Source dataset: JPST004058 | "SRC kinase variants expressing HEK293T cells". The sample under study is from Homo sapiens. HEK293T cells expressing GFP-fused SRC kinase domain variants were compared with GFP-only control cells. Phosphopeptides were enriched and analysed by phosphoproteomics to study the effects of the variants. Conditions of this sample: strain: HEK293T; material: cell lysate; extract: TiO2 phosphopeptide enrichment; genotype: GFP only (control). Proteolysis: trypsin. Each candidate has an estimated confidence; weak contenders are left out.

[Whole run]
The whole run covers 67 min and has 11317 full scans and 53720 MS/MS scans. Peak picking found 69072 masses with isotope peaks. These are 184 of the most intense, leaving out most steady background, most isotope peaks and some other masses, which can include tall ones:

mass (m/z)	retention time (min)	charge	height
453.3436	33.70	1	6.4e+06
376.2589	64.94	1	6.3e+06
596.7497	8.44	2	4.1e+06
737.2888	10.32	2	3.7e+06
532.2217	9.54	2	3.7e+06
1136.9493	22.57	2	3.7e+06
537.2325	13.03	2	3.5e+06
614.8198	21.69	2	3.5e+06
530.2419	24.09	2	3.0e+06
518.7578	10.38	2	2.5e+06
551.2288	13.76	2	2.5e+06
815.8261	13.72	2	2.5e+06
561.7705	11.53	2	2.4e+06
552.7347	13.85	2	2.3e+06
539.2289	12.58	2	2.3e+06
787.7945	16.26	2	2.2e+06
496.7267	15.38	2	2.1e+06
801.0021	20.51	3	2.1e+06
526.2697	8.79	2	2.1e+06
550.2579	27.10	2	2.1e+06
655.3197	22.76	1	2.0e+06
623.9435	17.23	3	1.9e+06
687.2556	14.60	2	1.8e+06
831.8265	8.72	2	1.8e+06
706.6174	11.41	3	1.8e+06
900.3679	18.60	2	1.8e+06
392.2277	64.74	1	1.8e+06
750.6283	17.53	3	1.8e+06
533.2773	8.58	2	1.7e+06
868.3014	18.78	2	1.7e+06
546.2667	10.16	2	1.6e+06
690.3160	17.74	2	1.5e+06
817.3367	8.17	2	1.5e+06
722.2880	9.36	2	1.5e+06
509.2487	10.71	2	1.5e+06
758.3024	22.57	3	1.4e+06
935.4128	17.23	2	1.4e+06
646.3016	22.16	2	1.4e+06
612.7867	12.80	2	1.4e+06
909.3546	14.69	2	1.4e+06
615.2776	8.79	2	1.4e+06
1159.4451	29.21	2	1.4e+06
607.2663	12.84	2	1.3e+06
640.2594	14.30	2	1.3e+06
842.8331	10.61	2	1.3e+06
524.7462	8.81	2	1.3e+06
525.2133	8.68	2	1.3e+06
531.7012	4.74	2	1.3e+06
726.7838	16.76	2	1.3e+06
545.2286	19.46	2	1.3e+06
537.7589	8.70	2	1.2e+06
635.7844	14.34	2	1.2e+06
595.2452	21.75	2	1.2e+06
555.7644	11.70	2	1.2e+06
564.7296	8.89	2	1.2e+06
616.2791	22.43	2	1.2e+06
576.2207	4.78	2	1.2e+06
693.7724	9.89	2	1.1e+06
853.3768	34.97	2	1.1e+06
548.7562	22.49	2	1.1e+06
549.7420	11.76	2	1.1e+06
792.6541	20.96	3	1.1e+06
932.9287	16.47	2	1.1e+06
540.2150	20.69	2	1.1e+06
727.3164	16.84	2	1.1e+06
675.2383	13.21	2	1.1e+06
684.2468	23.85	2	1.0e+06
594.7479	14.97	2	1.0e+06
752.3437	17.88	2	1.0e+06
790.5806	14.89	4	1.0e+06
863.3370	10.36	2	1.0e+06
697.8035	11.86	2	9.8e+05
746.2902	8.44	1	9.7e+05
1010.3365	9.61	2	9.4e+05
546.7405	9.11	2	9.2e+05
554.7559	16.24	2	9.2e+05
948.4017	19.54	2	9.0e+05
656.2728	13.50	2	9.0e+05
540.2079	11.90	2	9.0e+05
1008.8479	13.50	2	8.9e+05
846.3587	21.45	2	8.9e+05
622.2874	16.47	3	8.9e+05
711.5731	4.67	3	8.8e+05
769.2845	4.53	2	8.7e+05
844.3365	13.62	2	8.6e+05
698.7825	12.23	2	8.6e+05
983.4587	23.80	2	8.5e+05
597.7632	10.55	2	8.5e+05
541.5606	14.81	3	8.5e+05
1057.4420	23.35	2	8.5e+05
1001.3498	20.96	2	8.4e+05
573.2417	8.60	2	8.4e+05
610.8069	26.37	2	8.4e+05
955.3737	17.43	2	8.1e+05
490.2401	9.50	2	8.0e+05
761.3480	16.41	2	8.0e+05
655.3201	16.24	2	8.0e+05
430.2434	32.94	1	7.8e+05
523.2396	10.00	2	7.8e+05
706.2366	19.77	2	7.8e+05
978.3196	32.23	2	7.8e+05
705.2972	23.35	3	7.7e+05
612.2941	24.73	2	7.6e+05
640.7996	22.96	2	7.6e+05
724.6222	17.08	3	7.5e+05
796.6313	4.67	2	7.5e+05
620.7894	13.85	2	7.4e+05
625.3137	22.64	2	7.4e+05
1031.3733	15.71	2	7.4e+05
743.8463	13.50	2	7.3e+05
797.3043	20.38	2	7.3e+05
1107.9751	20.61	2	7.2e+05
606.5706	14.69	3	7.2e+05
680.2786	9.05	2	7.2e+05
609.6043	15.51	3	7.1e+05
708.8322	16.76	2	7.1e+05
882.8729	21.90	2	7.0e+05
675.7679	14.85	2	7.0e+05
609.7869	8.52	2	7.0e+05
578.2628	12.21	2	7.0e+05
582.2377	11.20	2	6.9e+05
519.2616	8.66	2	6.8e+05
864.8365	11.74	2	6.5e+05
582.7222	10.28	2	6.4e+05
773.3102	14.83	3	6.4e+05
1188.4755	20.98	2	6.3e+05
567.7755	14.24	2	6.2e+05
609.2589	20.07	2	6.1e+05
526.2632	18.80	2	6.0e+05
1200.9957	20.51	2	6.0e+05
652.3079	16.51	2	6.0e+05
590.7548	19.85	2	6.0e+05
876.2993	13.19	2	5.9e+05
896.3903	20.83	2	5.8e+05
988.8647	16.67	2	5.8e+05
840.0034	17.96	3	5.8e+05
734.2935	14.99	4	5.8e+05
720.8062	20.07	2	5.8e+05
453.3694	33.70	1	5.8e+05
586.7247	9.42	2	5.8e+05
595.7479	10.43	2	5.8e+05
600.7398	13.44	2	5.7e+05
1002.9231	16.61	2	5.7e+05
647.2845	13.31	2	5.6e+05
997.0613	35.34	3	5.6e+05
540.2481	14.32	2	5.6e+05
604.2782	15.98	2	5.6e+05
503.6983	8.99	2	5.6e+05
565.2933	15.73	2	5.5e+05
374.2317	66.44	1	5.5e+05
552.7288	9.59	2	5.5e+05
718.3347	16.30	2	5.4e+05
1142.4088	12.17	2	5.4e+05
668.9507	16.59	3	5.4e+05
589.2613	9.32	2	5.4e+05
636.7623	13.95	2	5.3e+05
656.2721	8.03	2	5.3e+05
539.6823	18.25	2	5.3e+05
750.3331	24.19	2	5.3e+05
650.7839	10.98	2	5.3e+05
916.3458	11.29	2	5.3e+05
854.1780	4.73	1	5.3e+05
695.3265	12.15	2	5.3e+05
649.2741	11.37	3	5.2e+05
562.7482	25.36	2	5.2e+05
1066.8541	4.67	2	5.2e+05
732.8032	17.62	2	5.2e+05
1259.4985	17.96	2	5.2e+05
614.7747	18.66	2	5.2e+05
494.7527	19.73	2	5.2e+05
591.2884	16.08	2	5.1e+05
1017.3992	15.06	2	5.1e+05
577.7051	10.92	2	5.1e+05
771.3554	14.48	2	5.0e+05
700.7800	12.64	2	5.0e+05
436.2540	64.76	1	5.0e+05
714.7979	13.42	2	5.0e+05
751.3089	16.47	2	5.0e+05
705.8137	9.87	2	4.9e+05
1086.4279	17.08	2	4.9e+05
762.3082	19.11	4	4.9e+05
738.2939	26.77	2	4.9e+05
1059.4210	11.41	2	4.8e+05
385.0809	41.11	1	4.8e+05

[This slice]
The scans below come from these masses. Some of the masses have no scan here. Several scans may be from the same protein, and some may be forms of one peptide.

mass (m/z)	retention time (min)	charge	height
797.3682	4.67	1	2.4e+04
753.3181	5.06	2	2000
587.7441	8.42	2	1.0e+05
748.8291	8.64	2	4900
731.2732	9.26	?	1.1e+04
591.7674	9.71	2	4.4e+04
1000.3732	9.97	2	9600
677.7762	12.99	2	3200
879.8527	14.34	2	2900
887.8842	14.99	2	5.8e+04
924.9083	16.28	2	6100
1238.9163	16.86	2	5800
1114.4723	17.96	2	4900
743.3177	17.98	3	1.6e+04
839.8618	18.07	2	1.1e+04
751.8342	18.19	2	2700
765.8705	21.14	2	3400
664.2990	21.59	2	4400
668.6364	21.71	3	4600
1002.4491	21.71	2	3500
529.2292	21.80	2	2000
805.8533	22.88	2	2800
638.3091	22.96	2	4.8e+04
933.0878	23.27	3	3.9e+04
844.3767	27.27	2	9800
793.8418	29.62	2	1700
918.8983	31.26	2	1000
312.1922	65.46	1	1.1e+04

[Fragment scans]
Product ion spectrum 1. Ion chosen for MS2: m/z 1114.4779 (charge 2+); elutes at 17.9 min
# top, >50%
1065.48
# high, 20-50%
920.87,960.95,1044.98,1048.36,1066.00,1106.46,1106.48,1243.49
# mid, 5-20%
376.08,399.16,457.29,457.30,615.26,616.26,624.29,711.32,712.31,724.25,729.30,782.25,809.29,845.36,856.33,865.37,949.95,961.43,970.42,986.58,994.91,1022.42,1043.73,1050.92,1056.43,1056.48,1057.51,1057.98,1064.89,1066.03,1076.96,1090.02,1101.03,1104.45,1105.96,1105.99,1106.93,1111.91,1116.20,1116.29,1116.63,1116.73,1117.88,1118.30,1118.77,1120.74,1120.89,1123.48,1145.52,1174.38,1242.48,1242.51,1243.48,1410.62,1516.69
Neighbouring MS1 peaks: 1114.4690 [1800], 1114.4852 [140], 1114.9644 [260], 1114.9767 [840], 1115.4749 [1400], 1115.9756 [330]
Peptide matches:
#1 AVAEEDNGSIGEETDSS[Phospho]PGRK	fairly confident
Peak assignments: y4 = 457.29 | y5 = 624.29 | y6 = 711.32 | y9 = 1056.43 | y11 = 1242.51 | b6 = 615.26 | b7 = 729.30 | y17-NH3^2 = 920.87 | b9-NH3 = 856.33 | p-H3PO4^2 = 1065.48 | p-NH3^2 = 1105.96 | p-NH3^2 M+1 = 1106.46

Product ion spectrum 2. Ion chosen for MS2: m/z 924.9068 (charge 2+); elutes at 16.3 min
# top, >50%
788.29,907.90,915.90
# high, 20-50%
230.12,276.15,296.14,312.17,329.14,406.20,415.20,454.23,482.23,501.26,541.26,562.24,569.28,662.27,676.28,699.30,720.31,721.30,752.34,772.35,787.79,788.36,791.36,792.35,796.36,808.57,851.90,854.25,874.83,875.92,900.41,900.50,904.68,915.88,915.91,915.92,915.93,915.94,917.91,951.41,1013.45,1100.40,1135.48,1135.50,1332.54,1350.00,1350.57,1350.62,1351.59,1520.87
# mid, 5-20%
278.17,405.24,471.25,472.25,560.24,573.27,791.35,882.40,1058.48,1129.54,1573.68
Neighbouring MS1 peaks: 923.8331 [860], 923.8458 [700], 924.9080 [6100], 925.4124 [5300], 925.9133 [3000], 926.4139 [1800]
Peptide matches:
#1 QEAGISEGQGTAGEEEEK	fairly confident
Peak assignments: y2 = 276.15 | y6 = 720.31 | y7 = 791.35 | y13 = 1350.57 | y16^2 = 796.36 | b3 = 329.14 | b8 = 772.35 | b9 = 900.41 | b11 = 1058.48 | b16 = 1573.68 | y13-H2O = 1332.54 | y15-NH3^2 = 752.34 | b5-NH3 = 482.23 | b9-H2O = 882.40 | p-H2O^2 = 915.90

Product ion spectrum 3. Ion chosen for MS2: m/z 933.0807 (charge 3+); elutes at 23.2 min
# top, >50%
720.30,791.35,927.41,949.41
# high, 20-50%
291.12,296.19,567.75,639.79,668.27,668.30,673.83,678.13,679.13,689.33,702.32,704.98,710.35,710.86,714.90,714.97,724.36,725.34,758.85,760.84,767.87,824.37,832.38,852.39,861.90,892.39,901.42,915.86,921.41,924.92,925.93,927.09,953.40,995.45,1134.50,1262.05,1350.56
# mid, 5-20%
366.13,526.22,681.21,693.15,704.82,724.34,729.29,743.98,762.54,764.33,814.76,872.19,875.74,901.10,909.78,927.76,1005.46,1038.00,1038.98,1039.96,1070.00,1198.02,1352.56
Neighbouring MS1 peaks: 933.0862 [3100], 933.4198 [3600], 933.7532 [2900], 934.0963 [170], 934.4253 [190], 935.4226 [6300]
Against scan 2, this peptide measures about 948.42 Da heavier. Shared peaks include scan 2's y6, y7 and y13.
Peptide matches:
#1 LTVENS[Phospho]PKQEAGISEGQGTAGEEEEK	fairly confident
Peak assignments: y6 = 720.30 | y7 = 791.35 | y8 = 892.39 | y9 = 949.41 | y11 = 1134.50 | y11^2 = 567.75 | y13 = 1350.56 | y15^2 = 760.84 | b13^2 = 724.34 | b14^2 = 767.87 | b15^2 = 832.38 | b17^2 = 924.92 | b3-H2O = 296.19 | b14-H2O^2 = 758.85 | b16-NH3^2 = 852.39 | b19-NH3^2 = 995.45 | p-H2O^3 = 927.09 | p-NH3^3 = 927.41

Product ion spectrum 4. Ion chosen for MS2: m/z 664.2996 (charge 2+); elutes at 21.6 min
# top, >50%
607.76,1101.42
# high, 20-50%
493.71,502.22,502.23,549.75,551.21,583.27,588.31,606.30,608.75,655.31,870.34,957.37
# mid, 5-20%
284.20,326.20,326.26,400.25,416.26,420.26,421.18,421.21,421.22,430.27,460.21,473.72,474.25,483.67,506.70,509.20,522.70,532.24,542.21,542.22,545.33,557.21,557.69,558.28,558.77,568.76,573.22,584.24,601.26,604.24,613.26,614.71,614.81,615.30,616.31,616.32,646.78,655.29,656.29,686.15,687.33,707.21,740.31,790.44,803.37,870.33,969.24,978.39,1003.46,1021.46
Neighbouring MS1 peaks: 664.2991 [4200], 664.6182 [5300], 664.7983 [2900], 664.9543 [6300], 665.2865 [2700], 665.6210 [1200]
Peptide matches:
#1 LLGSSDS[Phospho]PASASR	fairly confident
Peak assignments: y6 = 588.31 | y8 = 870.34 | y9 = 957.37 | y10^2 = 522.70 | y11 = 1101.42 | y11^2 = 551.21 | y12^2 = 607.76 | b3 = 284.20 | y11-H3PO4^2 = 502.22 | y11-H2O^2 = 542.21 | y12-H3PO4^2 = 558.77 | p-H2O^2 = 655.29

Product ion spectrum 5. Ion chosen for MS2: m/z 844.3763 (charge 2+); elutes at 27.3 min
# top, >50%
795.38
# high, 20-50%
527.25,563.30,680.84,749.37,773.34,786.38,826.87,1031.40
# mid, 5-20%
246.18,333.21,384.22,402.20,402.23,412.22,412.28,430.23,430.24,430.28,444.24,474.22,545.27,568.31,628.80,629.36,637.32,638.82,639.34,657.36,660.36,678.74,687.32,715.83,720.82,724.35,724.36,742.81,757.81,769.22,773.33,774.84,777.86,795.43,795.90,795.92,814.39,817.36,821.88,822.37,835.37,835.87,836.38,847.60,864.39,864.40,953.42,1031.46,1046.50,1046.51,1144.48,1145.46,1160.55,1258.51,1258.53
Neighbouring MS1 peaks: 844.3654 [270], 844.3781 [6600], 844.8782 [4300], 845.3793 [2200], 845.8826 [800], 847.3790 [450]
Peptide matches:
#1 DKPGSS[Phospho]LQSFMPEGK	tentative
#2 DKPGS[Phospho]SLQSFMPEGK	doubtful
Peak assignments (best match): y4 = 430.23 | y7 = 795.38 | b11 = 1258.51 | b13^2 = 742.81 | y4-H2O = 412.22 | y14-H2O^2 = 777.86 | b11-H3PO4 = 1160.55 | p-H2O^2 = 835.37 | p-NH3^2 = 835.87

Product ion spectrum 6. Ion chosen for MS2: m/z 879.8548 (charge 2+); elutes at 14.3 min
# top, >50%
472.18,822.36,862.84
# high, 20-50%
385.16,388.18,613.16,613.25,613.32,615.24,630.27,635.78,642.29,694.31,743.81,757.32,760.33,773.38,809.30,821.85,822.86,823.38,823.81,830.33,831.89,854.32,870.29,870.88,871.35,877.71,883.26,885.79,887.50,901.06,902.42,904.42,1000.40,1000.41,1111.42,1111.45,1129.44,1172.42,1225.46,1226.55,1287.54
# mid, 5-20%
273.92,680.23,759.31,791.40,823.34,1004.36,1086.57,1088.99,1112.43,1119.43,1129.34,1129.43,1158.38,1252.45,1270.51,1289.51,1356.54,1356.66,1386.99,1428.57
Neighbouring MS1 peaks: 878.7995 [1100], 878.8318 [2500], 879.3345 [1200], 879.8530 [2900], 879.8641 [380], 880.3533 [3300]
Peptide matches:
#1 LC[Carbamidomethyl]NNQEENDAVSS[Phospho]AK	leaning
#2 LC[Carbamidomethyl]NNQEENDAVS[Phospho]SAK	doubtful
Peak assignments (best match): y3 = 385.16 | y4 = 472.18 | y6 = 642.29 | y7 = 757.32 | y8 = 871.35 | y9 = 1000.40 | y10 = 1129.44 | b5 = 630.27 | b6 = 759.31 | b11 = 1287.54 | y8-H3PO4 = 773.38 | y8-NH3 = 854.32 | y9-H3PO4 = 902.42 | y10-H2O = 1111.42 | y10-NH3 = 1112.43 | y13-H3PO4^2 = 694.31 | b5-NH3 = 613.25 | b11-NH3 = 1270.51 | b12-H2O = 1356.54

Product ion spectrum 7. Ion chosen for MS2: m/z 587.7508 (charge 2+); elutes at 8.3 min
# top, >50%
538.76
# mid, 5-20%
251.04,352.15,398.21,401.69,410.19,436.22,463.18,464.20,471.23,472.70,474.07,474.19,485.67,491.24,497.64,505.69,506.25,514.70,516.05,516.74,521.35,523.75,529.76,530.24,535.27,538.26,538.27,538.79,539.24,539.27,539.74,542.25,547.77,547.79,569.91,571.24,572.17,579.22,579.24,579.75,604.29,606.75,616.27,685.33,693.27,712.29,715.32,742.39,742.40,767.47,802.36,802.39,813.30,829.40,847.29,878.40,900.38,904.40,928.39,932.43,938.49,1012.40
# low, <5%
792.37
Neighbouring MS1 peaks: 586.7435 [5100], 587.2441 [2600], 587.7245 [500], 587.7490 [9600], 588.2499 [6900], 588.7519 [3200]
Peptide matches:
#1 C[Carbamidomethyl]RS[Phospho]SLESQK	tentative
#2 C[Carbamidomethyl]RSS[Phospho]LESQK	tentative
Peak assignments (best match): y4 = 491.24 | b6 = 813.30 | b8^2 = 514.70 | b6-H3PO4 = 715.32 | b7-H3PO4 = 802.36 | b7-H3PO4^2 = 401.69 | b8-H2O^2 = 505.69 | p-H3PO4^2 = 538.76 | p-NH3^2 = 579.24

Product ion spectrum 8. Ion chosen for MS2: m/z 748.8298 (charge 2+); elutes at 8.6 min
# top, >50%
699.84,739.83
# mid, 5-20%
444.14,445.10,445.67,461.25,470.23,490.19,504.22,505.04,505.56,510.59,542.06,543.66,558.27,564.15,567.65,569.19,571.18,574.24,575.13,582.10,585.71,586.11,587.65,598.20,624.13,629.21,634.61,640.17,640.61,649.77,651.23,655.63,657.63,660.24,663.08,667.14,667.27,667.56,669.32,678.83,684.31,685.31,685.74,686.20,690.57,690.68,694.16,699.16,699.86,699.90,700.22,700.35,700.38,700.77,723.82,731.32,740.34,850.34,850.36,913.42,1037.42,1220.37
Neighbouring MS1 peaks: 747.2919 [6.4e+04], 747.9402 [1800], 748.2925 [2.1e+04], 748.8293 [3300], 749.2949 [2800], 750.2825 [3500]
Peptide matches:
#1 ERPSS[Phospho]REDTPSR	doubtful
#2 ERPSSREDT[Phospho]PSR	doubtful
#3 ERPS[Phospho]SREDTPSR	doubtful
#4 ERPSSREDTPS[Phospho]R	doubtful
Peak assignments (best match): y11^2 = 684.31 | b4 = 470.23 | b8 = 1037.42 | p-H3PO4^2 = 699.84 | p-H2O^2 = 739.83

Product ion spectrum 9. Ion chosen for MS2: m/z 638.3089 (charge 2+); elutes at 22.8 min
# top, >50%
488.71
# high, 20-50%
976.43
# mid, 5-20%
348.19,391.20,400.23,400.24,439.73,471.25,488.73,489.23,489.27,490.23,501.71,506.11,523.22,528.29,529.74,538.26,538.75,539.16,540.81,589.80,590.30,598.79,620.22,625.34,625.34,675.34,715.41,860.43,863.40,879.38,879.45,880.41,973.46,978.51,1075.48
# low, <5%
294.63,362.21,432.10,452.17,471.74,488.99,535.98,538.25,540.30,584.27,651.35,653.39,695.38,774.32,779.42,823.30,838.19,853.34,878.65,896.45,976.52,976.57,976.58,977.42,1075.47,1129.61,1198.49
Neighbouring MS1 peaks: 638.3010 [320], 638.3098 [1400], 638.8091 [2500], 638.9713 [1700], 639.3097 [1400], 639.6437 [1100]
Peptide matches:
#1 SIVPSS[Phospho]PQPQR	leaning
#2 SIVPS[Phospho]SPQPQR	doubtful
Peak assignments (best match): y3 = 400.23 | y4 = 528.29 | y5 = 625.34 | y7 = 879.38 | y8 = 976.43 | y8^2 = 488.71 | y9 = 1075.48 | y9^2 = 538.25 | y6-H2O = 774.32 | y7-H3PO4^2 = 391.20 | y8-H3PO4^2 = 439.73 | y9-H3PO4^2 = 489.27 | y9-NH3^2 = 529.74

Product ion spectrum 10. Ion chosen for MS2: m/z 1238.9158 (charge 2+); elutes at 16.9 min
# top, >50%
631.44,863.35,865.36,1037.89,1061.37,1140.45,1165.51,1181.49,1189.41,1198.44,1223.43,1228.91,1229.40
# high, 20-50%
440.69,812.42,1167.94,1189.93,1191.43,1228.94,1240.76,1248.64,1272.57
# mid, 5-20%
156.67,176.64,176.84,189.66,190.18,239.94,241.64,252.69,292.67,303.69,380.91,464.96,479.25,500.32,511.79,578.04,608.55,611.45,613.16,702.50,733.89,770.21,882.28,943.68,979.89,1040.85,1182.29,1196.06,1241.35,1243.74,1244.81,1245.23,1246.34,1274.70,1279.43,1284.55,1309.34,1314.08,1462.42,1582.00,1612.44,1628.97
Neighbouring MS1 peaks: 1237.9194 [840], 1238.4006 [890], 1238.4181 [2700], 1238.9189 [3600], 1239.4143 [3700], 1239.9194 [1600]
Peptide matches: unidentified

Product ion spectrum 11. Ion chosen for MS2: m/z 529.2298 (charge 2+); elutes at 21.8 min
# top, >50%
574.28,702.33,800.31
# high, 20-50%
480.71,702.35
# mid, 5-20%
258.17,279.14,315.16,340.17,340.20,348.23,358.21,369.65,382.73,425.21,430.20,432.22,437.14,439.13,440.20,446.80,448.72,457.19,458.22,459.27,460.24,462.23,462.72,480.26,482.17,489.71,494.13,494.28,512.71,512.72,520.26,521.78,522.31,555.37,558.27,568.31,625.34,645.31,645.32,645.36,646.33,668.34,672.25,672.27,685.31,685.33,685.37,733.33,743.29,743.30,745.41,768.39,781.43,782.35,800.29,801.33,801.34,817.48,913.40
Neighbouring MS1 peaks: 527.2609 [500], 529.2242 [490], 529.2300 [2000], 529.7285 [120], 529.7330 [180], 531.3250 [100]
Peptide matches:
#1 GSLGAGS[Phospho]LC[Carbamidomethyl]R	confident
Peak assignments: y5 = 672.25 | y6 = 743.29 | y7 = 800.31 | y8 = 913.40 | y8^2 = 457.19 | b4 = 315.16 | y5-H3PO4 = 574.28 | y6-H3PO4 = 645.31 | y7-H3PO4 = 702.33 | b6-H2O = 425.21 | b8-H3PO4 = 625.34

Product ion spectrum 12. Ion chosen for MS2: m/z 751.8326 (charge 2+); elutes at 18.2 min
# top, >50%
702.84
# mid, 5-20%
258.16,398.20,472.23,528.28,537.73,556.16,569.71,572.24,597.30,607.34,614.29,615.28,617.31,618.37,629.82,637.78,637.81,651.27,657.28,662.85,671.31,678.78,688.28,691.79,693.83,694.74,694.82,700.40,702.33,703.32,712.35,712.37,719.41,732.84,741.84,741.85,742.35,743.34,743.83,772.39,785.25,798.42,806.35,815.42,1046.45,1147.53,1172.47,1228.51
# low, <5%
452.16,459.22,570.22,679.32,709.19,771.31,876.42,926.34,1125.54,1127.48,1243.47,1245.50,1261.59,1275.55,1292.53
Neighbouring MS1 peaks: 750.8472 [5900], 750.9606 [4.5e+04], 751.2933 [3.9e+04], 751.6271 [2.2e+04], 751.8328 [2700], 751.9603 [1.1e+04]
Peptide matches:
#1 KENSMDTAS[Phospho]QAIK	leaning
#2 KENSMDT[Phospho]ASQAIK	doubtful
Peak assignments (best match): y11 = 1245.50 | b4 = 459.22 | b7 = 806.35 | b11 = 1243.47 | b12^2 = 678.78 | y6-H2O = 679.32 | y7-H3PO4 = 700.40 | y8-H3PO4 = 815.42 | y11-H3PO4 = 1147.53 | y11-NH3 = 1228.51 | b5-H2O = 572.24 | b10-H3PO4^2 = 537.73 | p-H3PO4^2 = 702.84

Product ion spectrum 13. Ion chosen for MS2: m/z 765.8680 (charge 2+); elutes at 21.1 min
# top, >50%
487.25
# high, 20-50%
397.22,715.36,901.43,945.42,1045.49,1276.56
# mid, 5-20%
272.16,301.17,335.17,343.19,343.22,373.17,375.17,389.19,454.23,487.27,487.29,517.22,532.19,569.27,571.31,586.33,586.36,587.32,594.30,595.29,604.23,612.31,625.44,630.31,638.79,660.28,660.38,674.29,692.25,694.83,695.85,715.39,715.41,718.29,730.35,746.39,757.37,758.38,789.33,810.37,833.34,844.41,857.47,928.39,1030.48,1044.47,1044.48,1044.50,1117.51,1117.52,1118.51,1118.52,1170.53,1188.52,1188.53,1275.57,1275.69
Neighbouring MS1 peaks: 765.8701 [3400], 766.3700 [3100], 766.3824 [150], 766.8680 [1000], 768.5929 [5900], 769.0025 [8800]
Peptide matches:
#1 AALSASEGEEVPQDK	confident
Peak assignments: y4 = 487.25 | y5 = 586.33 | y6 = 715.36 | y7 = 844.41 | y8 = 901.43 | y9 = 1030.48 | y10 = 1117.51 | y11 = 1188.53 | y12 = 1275.57 | y13^2 = 694.83 | y14^2 = 730.35 | b4 = 343.19 | b7 = 630.31 | b10 = 945.42 | b11 = 1044.48 | y3-NH3 = 373.17 | y11-H2O = 1170.53 | ALS internal = 272.16 | EVPQ internal = 454.23

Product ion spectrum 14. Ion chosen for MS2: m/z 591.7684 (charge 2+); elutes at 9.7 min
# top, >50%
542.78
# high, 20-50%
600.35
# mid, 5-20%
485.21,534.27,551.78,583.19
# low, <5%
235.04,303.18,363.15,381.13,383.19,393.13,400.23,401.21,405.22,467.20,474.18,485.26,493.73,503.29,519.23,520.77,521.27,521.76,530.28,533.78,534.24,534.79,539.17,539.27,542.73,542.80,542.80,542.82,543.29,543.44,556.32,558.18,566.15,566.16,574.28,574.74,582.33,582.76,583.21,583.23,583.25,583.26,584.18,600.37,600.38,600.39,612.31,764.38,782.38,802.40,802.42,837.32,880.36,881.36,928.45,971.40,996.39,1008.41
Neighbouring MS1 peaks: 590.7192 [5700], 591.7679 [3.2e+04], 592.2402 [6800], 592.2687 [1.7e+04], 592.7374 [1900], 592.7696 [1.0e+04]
Peptide matches:
#1 RGS[Phospho]SDPTVQR	fairly confident
Peak assignments: y2 = 303.18 | y4 = 503.29 | y5 = 600.35 | y7 = 802.40 | b3 = 381.13 | b5 = 583.19 | b9 = 1008.41 | y5-H2O = 582.33 | y9-H3PO4 = 928.45 | b5-NH3 = 566.16 | b8-H3PO4 = 782.38 | p-H3PO4^2 = 542.78 | p-H2O^2 = 582.76 | p-NH3^2 = 583.26

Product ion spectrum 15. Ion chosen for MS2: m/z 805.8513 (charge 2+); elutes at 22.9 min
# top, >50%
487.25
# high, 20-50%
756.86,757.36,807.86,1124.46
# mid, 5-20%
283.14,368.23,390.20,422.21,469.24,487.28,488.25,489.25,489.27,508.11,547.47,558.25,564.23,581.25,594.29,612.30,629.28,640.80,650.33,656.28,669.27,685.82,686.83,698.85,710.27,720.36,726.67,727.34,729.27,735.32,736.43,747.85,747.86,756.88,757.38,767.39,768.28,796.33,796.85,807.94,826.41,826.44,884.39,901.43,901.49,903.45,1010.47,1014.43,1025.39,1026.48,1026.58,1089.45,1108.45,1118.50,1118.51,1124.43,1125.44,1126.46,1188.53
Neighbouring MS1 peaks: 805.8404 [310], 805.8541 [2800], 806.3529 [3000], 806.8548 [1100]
Compared with scan 13, this peptide measures about 79.97 Da heavier. Recurring here: scan 13's y4, y8 and y11. Shifted by that mass: scan 13's b7 to 710.27, b10 to 1025.39, b11 to 1124.46.
Peptide matches:
#1 AALS[Phospho]ASEGEEVPQDK	leaning
#2 AALSAS[Phospho]EGEEVPQDK	doubtful
Peak assignments (best match): y3 = 390.20 | y4 = 487.25 | y8 = 901.43 | y11 = 1188.53 | b7 = 710.27 | b10 = 1025.39 | b11 = 1124.46 | y4-H2O = 469.24 | y7-H2O = 826.41 | y8-NH3 = 884.39 | y12-H3PO4^2 = 629.28 | y12-H2O^2 = 669.27 | y13-H3PO4^2 = 685.82 | b7-H3PO4 = 612.30 | b11-H3PO4 = 1026.48 | p-H3PO4^2 = 756.86 | p-H2O^2 = 796.85 | p-H3PO4^2 M+1 = 757.36

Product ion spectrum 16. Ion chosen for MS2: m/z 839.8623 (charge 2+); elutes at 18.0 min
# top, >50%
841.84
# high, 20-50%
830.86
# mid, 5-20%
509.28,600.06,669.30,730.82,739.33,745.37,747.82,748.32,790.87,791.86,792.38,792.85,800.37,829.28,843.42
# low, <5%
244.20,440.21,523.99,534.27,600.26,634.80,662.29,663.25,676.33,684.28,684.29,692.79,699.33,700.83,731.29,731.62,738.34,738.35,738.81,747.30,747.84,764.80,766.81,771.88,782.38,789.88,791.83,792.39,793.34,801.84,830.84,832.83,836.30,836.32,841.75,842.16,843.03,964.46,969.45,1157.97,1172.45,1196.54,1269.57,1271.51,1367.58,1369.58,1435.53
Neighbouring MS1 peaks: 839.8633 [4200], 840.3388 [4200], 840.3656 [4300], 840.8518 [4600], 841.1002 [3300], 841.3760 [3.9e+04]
Peptide matches:
#1 SPQPVC[Carbamidomethyl]S[Phospho]PAGSEGTPK	fairly confident
Peak assignments: y9 = 843.42 | y14^2 = 747.82 | b5 = 509.28 | b6 = 669.30 | b7 = 836.30 | b14 = 1435.53 | y13-H3PO4^2 = 634.80 | y14-H2O^2 = 738.81 | p-H3PO4^2 = 790.87 | p-H2O^2 = 830.86 | y14^2 M+1 = 748.32

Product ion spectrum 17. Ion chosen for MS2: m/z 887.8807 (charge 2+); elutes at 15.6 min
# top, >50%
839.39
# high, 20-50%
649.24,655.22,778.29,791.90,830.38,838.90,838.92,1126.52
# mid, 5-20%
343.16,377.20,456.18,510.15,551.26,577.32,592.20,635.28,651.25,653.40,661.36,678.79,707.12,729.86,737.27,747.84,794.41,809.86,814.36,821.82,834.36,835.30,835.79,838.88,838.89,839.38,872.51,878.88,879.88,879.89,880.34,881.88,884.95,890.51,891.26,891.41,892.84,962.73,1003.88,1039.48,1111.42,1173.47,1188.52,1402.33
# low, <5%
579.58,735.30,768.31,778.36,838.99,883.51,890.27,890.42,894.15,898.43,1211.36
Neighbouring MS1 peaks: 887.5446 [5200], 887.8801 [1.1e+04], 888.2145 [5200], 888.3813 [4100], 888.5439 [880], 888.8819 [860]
Peptide matches:
#1 S[Phospho]LGSSHSNSSSSSLTEK	fairly confident
Peak assignments: y3 = 377.20 | y5 = 577.32 | y10 = 1039.48 | y11 = 1126.52 | y15^2 = 747.84 | b6 = 649.24 | b6-H3PO4 = 551.26 | p-H3PO4^2 = 838.89 | p-H2O^2 = 878.88

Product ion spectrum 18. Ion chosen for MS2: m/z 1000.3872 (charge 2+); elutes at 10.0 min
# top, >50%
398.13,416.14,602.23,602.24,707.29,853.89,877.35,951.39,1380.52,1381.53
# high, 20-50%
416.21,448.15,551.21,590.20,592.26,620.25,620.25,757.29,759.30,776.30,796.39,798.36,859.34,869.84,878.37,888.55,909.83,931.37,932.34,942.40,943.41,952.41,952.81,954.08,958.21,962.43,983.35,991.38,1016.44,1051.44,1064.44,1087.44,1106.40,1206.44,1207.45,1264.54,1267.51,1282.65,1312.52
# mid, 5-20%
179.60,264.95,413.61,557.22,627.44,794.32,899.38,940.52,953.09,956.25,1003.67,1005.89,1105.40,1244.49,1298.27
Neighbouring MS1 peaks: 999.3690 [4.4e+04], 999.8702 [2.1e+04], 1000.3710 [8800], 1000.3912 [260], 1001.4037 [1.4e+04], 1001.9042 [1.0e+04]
Peptide matches:
#1 DSGSSSVSSTSSSSSSS[Phospho]PGDK	leaning
#2 DSGSSSVSSTSSSSSS[Phospho]SPGDK	doubtful
#3 DSGSSSVSSTSSSSS[Phospho]SSPGDK	doubtful
Peak assignments (best match): y4 = 416.21 | y7 = 757.29 | y11 = 1105.40 | y12 = 1206.44 | y14 = 1380.52 | b7 = 620.25 | b8 = 707.29 | b9 = 794.32 | b5-H2O = 416.14 | b7-H2O = 602.24 | b9-H2O = 776.30 | b10-H2O = 877.35 | b15-H2O = 1312.52 | p-H3PO4^2 = 951.39 | p-H2O^2 = 991.38 | y12 M+1 = 1207.45

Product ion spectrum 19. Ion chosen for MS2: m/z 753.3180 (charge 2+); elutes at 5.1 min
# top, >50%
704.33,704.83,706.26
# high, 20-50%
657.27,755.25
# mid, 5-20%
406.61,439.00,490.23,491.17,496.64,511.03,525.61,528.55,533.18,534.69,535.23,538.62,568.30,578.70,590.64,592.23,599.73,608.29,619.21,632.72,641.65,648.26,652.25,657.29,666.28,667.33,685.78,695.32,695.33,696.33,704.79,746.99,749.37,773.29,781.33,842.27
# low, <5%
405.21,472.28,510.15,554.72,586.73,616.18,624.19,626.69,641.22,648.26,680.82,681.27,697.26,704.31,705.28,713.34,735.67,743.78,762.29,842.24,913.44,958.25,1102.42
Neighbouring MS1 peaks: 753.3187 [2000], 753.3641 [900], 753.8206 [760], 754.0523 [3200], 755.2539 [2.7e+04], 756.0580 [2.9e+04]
Peptide matches:
#1 S[Phospho]RLSSSSSNDSGNK	doubtful
#2 SRLSS[Phospho]SSSNDSGNK	doubtful
#3 SRLS[Phospho]SSSSNDSGNK	doubtful
#4 SRLSSS[Phospho]SSNDSGNK	doubtful
Peak assignments (best match): y4 = 405.21 | y11^2 = 535.23 | p-H3PO4^2 = 704.33 | p-H3PO4^2 M+1 = 704.83

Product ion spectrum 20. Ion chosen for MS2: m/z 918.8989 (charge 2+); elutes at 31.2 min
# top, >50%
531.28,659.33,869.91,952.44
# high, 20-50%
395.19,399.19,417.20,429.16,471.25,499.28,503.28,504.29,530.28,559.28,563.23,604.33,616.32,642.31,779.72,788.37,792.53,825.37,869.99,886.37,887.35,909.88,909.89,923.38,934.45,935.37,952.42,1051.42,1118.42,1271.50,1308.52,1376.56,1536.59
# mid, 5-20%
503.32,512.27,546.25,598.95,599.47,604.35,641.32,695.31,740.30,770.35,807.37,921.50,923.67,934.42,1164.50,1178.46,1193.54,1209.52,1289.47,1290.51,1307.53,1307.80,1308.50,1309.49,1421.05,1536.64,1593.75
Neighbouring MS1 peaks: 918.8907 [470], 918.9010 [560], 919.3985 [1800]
Peptide matches:
#1 TSLDIEEYS[Phospho]DTEVQK	leaning
#2 TSLDIEEY[Phospho]SDTEVQK	doubtful
Peak assignments (best match): y4 = 503.28 | y5 = 604.33 | y9 = 1178.46 | y10 = 1307.53 | b4 = 417.20 | b5 = 530.28 | b6 = 659.33 | b7 = 788.37 | b9 = 1118.42 | y10-H3PO4 = 1209.52 | y10-H2O = 1289.47 | b4-H2O = 399.19 | b5-H2O = 512.27 | b6-H2O = 641.32 | b7-H2O = 770.35 | p-H3PO4^2 = 869.91 | p-H2O^2 = 909.89 | LDIE internal = 471.25

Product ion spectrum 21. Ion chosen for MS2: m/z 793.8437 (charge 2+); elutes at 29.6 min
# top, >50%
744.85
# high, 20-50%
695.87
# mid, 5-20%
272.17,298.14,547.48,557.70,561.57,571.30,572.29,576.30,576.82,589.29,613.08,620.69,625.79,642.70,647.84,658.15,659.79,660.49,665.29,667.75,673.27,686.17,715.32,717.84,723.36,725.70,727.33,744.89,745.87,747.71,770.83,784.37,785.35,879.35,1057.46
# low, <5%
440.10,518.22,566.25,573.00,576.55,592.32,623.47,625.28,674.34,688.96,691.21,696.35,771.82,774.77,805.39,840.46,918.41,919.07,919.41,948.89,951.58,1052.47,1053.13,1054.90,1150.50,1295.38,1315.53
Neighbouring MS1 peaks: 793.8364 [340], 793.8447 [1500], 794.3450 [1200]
Peptide matches:
#1 AVS[Phospho]PPHLDGPPS[Phospho]PR	fairly confident
Peak assignments: y2 = 272.17 | y8 = 918.41 | y11^2 = 625.28 | b12 = 1315.53 | y4-H2O = 518.22 | y6-H3PO4 = 592.32 | y6-NH3 = 673.27 | y11-H3PO4^2 = 576.30 | y12-H3PO4^2 = 659.79 | b6-H3PO4 = 571.30 | p-H3PO4^2 = 744.85 | y8 M+1 = 919.41

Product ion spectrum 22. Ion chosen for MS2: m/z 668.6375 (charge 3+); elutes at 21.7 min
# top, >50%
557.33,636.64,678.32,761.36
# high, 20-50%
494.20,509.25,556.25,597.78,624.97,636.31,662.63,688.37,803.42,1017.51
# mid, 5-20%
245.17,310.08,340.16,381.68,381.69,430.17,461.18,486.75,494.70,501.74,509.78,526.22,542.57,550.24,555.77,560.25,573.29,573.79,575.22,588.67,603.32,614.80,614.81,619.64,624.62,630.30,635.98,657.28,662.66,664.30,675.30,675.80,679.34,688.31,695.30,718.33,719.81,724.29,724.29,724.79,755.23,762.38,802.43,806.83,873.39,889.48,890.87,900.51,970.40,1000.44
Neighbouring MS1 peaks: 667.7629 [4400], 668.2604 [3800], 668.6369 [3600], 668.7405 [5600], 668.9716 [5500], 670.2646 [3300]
Peptide matches:
#1 KTEVVMNSQQT[Phospho]PVGT[Phospho]PK	fairly confident
Peak assignments: y6 = 678.32 | y7^2 = 430.17 | y8^2 = 494.20 | y12^2 = 724.29 | b5 = 557.33 | b6 = 688.37 | b7 = 802.43 | b9 = 1017.51 | b9^2 = 509.25 | b10^2 = 573.29 | y7-H3PO4 = 761.36 | y12-H3PO4^2 = 675.30 | b11-H3PO4^2 = 614.80 | p-H3PO4^3 = 635.98 | p-H2O^3 = 662.63 | b10^2 M+1 = 573.79 | y12^2 M+1 = 724.79

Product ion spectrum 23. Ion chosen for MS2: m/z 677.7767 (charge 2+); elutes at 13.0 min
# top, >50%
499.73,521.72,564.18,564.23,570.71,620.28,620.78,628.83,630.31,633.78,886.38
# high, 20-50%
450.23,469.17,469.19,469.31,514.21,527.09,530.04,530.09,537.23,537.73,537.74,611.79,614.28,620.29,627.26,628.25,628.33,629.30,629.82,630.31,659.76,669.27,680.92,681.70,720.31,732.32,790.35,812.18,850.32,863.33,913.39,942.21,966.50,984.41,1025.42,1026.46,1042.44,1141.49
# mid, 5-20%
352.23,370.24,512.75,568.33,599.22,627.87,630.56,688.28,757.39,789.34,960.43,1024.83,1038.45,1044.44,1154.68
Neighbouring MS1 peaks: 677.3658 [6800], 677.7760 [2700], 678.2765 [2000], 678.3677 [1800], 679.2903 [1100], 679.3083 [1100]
Peptide matches:
#1 TISS[Phospho]PTSC[Carbamidomethyl]EHR	fairly confident
#2 TIS[Phospho]SPTSC[Carbamidomethyl]EHR	doubtful
Peak assignments (best match): y5 = 688.28 | y6 = 789.34 | y7 = 886.38 | y9^2 = 570.71 | y10^2 = 627.26 | b4 = 469.17 | y9-H3PO4 = 1042.44 | y9-H3PO4^2 = 521.72 | p-NH3^2 = 669.27

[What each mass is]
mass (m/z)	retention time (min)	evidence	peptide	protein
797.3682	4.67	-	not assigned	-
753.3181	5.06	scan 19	S[Phospho]RLSSSSSNDSGNK (only a guess)	AHNAK, if the peptide is right
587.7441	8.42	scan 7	C[Carbamidomethyl]RS[Phospho]SLESQK (site uncertain)	LCOR
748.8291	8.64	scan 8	ERPSS[Phospho]REDTPSR (site uncertain)	TJP2
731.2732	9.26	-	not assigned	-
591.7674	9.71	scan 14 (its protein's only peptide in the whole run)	RGS[Phospho]SDPTVQR	CLEC16A (rests on one peptide)
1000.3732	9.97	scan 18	DSGSSSVSSTSSSSSSS[Phospho]PGDK (uncertain)	ZNF703, if the peptide is right
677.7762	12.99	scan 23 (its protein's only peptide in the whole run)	TISS[Phospho]PTSC[Carbamidomethyl]EHR (site uncertain)	SPRED2 (rests on one peptide)
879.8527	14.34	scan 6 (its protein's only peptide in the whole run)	LC[Carbamidomethyl]NNQEENDAVSS[Phospho]AK (site uncertain)	C5orf22 (rests on one peptide)
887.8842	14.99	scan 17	S[Phospho]LGSSHSNSSSSSLTEK	FAM76B
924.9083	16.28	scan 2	QEAGISEGQGTAGEEEEK	DENR
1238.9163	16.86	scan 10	not assigned	-
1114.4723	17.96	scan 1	AVAEEDNGSIGEETDSS[Phospho]PGRK	STIM1
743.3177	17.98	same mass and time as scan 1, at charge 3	AVAEEDNGSIGEETDSS[Phospho]PGRK	STIM1
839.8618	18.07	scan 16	SPQPVC[Carbamidomethyl]S[Phospho]PAGSEGTPK	NIPBL
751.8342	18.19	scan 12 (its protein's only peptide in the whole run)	KENSMDTAS[Phospho]QAIK (site uncertain)	SIKE1 (rests on one peptide)
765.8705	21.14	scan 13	AALSASEGEEVPQDK	AIFM1
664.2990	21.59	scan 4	LLGSSDS[Phospho]PASASR	NEK4
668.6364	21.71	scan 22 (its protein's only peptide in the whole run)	KTEVVMNSQQT[Phospho]PVGT[Phospho]PK	PALM (rests on one peptide)
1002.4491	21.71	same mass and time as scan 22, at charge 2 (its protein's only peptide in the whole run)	KTEVVMNSQQT[Phospho]PVGT[Phospho]PK	PALM (rests on one peptide)
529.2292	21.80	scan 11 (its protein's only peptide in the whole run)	GSLGAGS[Phospho]LC[Carbamidomethyl]R	PARD6G (rests on one peptide)
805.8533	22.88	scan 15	AALS[Phospho]ASEGEEVPQDK (site uncertain)	AIFM1
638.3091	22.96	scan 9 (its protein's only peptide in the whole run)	SIVPSS[Phospho]PQPQR (site uncertain)	STIM2 (rests on one peptide)
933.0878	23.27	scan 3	LTVENS[Phospho]PKQEAGISEGQGTAGEEEEK	DENR
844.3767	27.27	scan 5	DKPGSS[Phospho]LQSFMPEGK (only a guess)	SHCBP1, if the peptide is right
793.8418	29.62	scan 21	AVS[Phospho]PPHLDGPPS[Phospho]PR	PML
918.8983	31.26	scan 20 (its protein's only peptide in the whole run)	TSLDIEEYS[Phospho]DTEVQK (site uncertain)	TPMT (rests on one peptide)
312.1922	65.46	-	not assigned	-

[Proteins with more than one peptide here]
- Scans 2 and 3: 2 peptides of Density-regulated protein (DENR, O43583). These scans cover residues 68-93 of its 198 residues.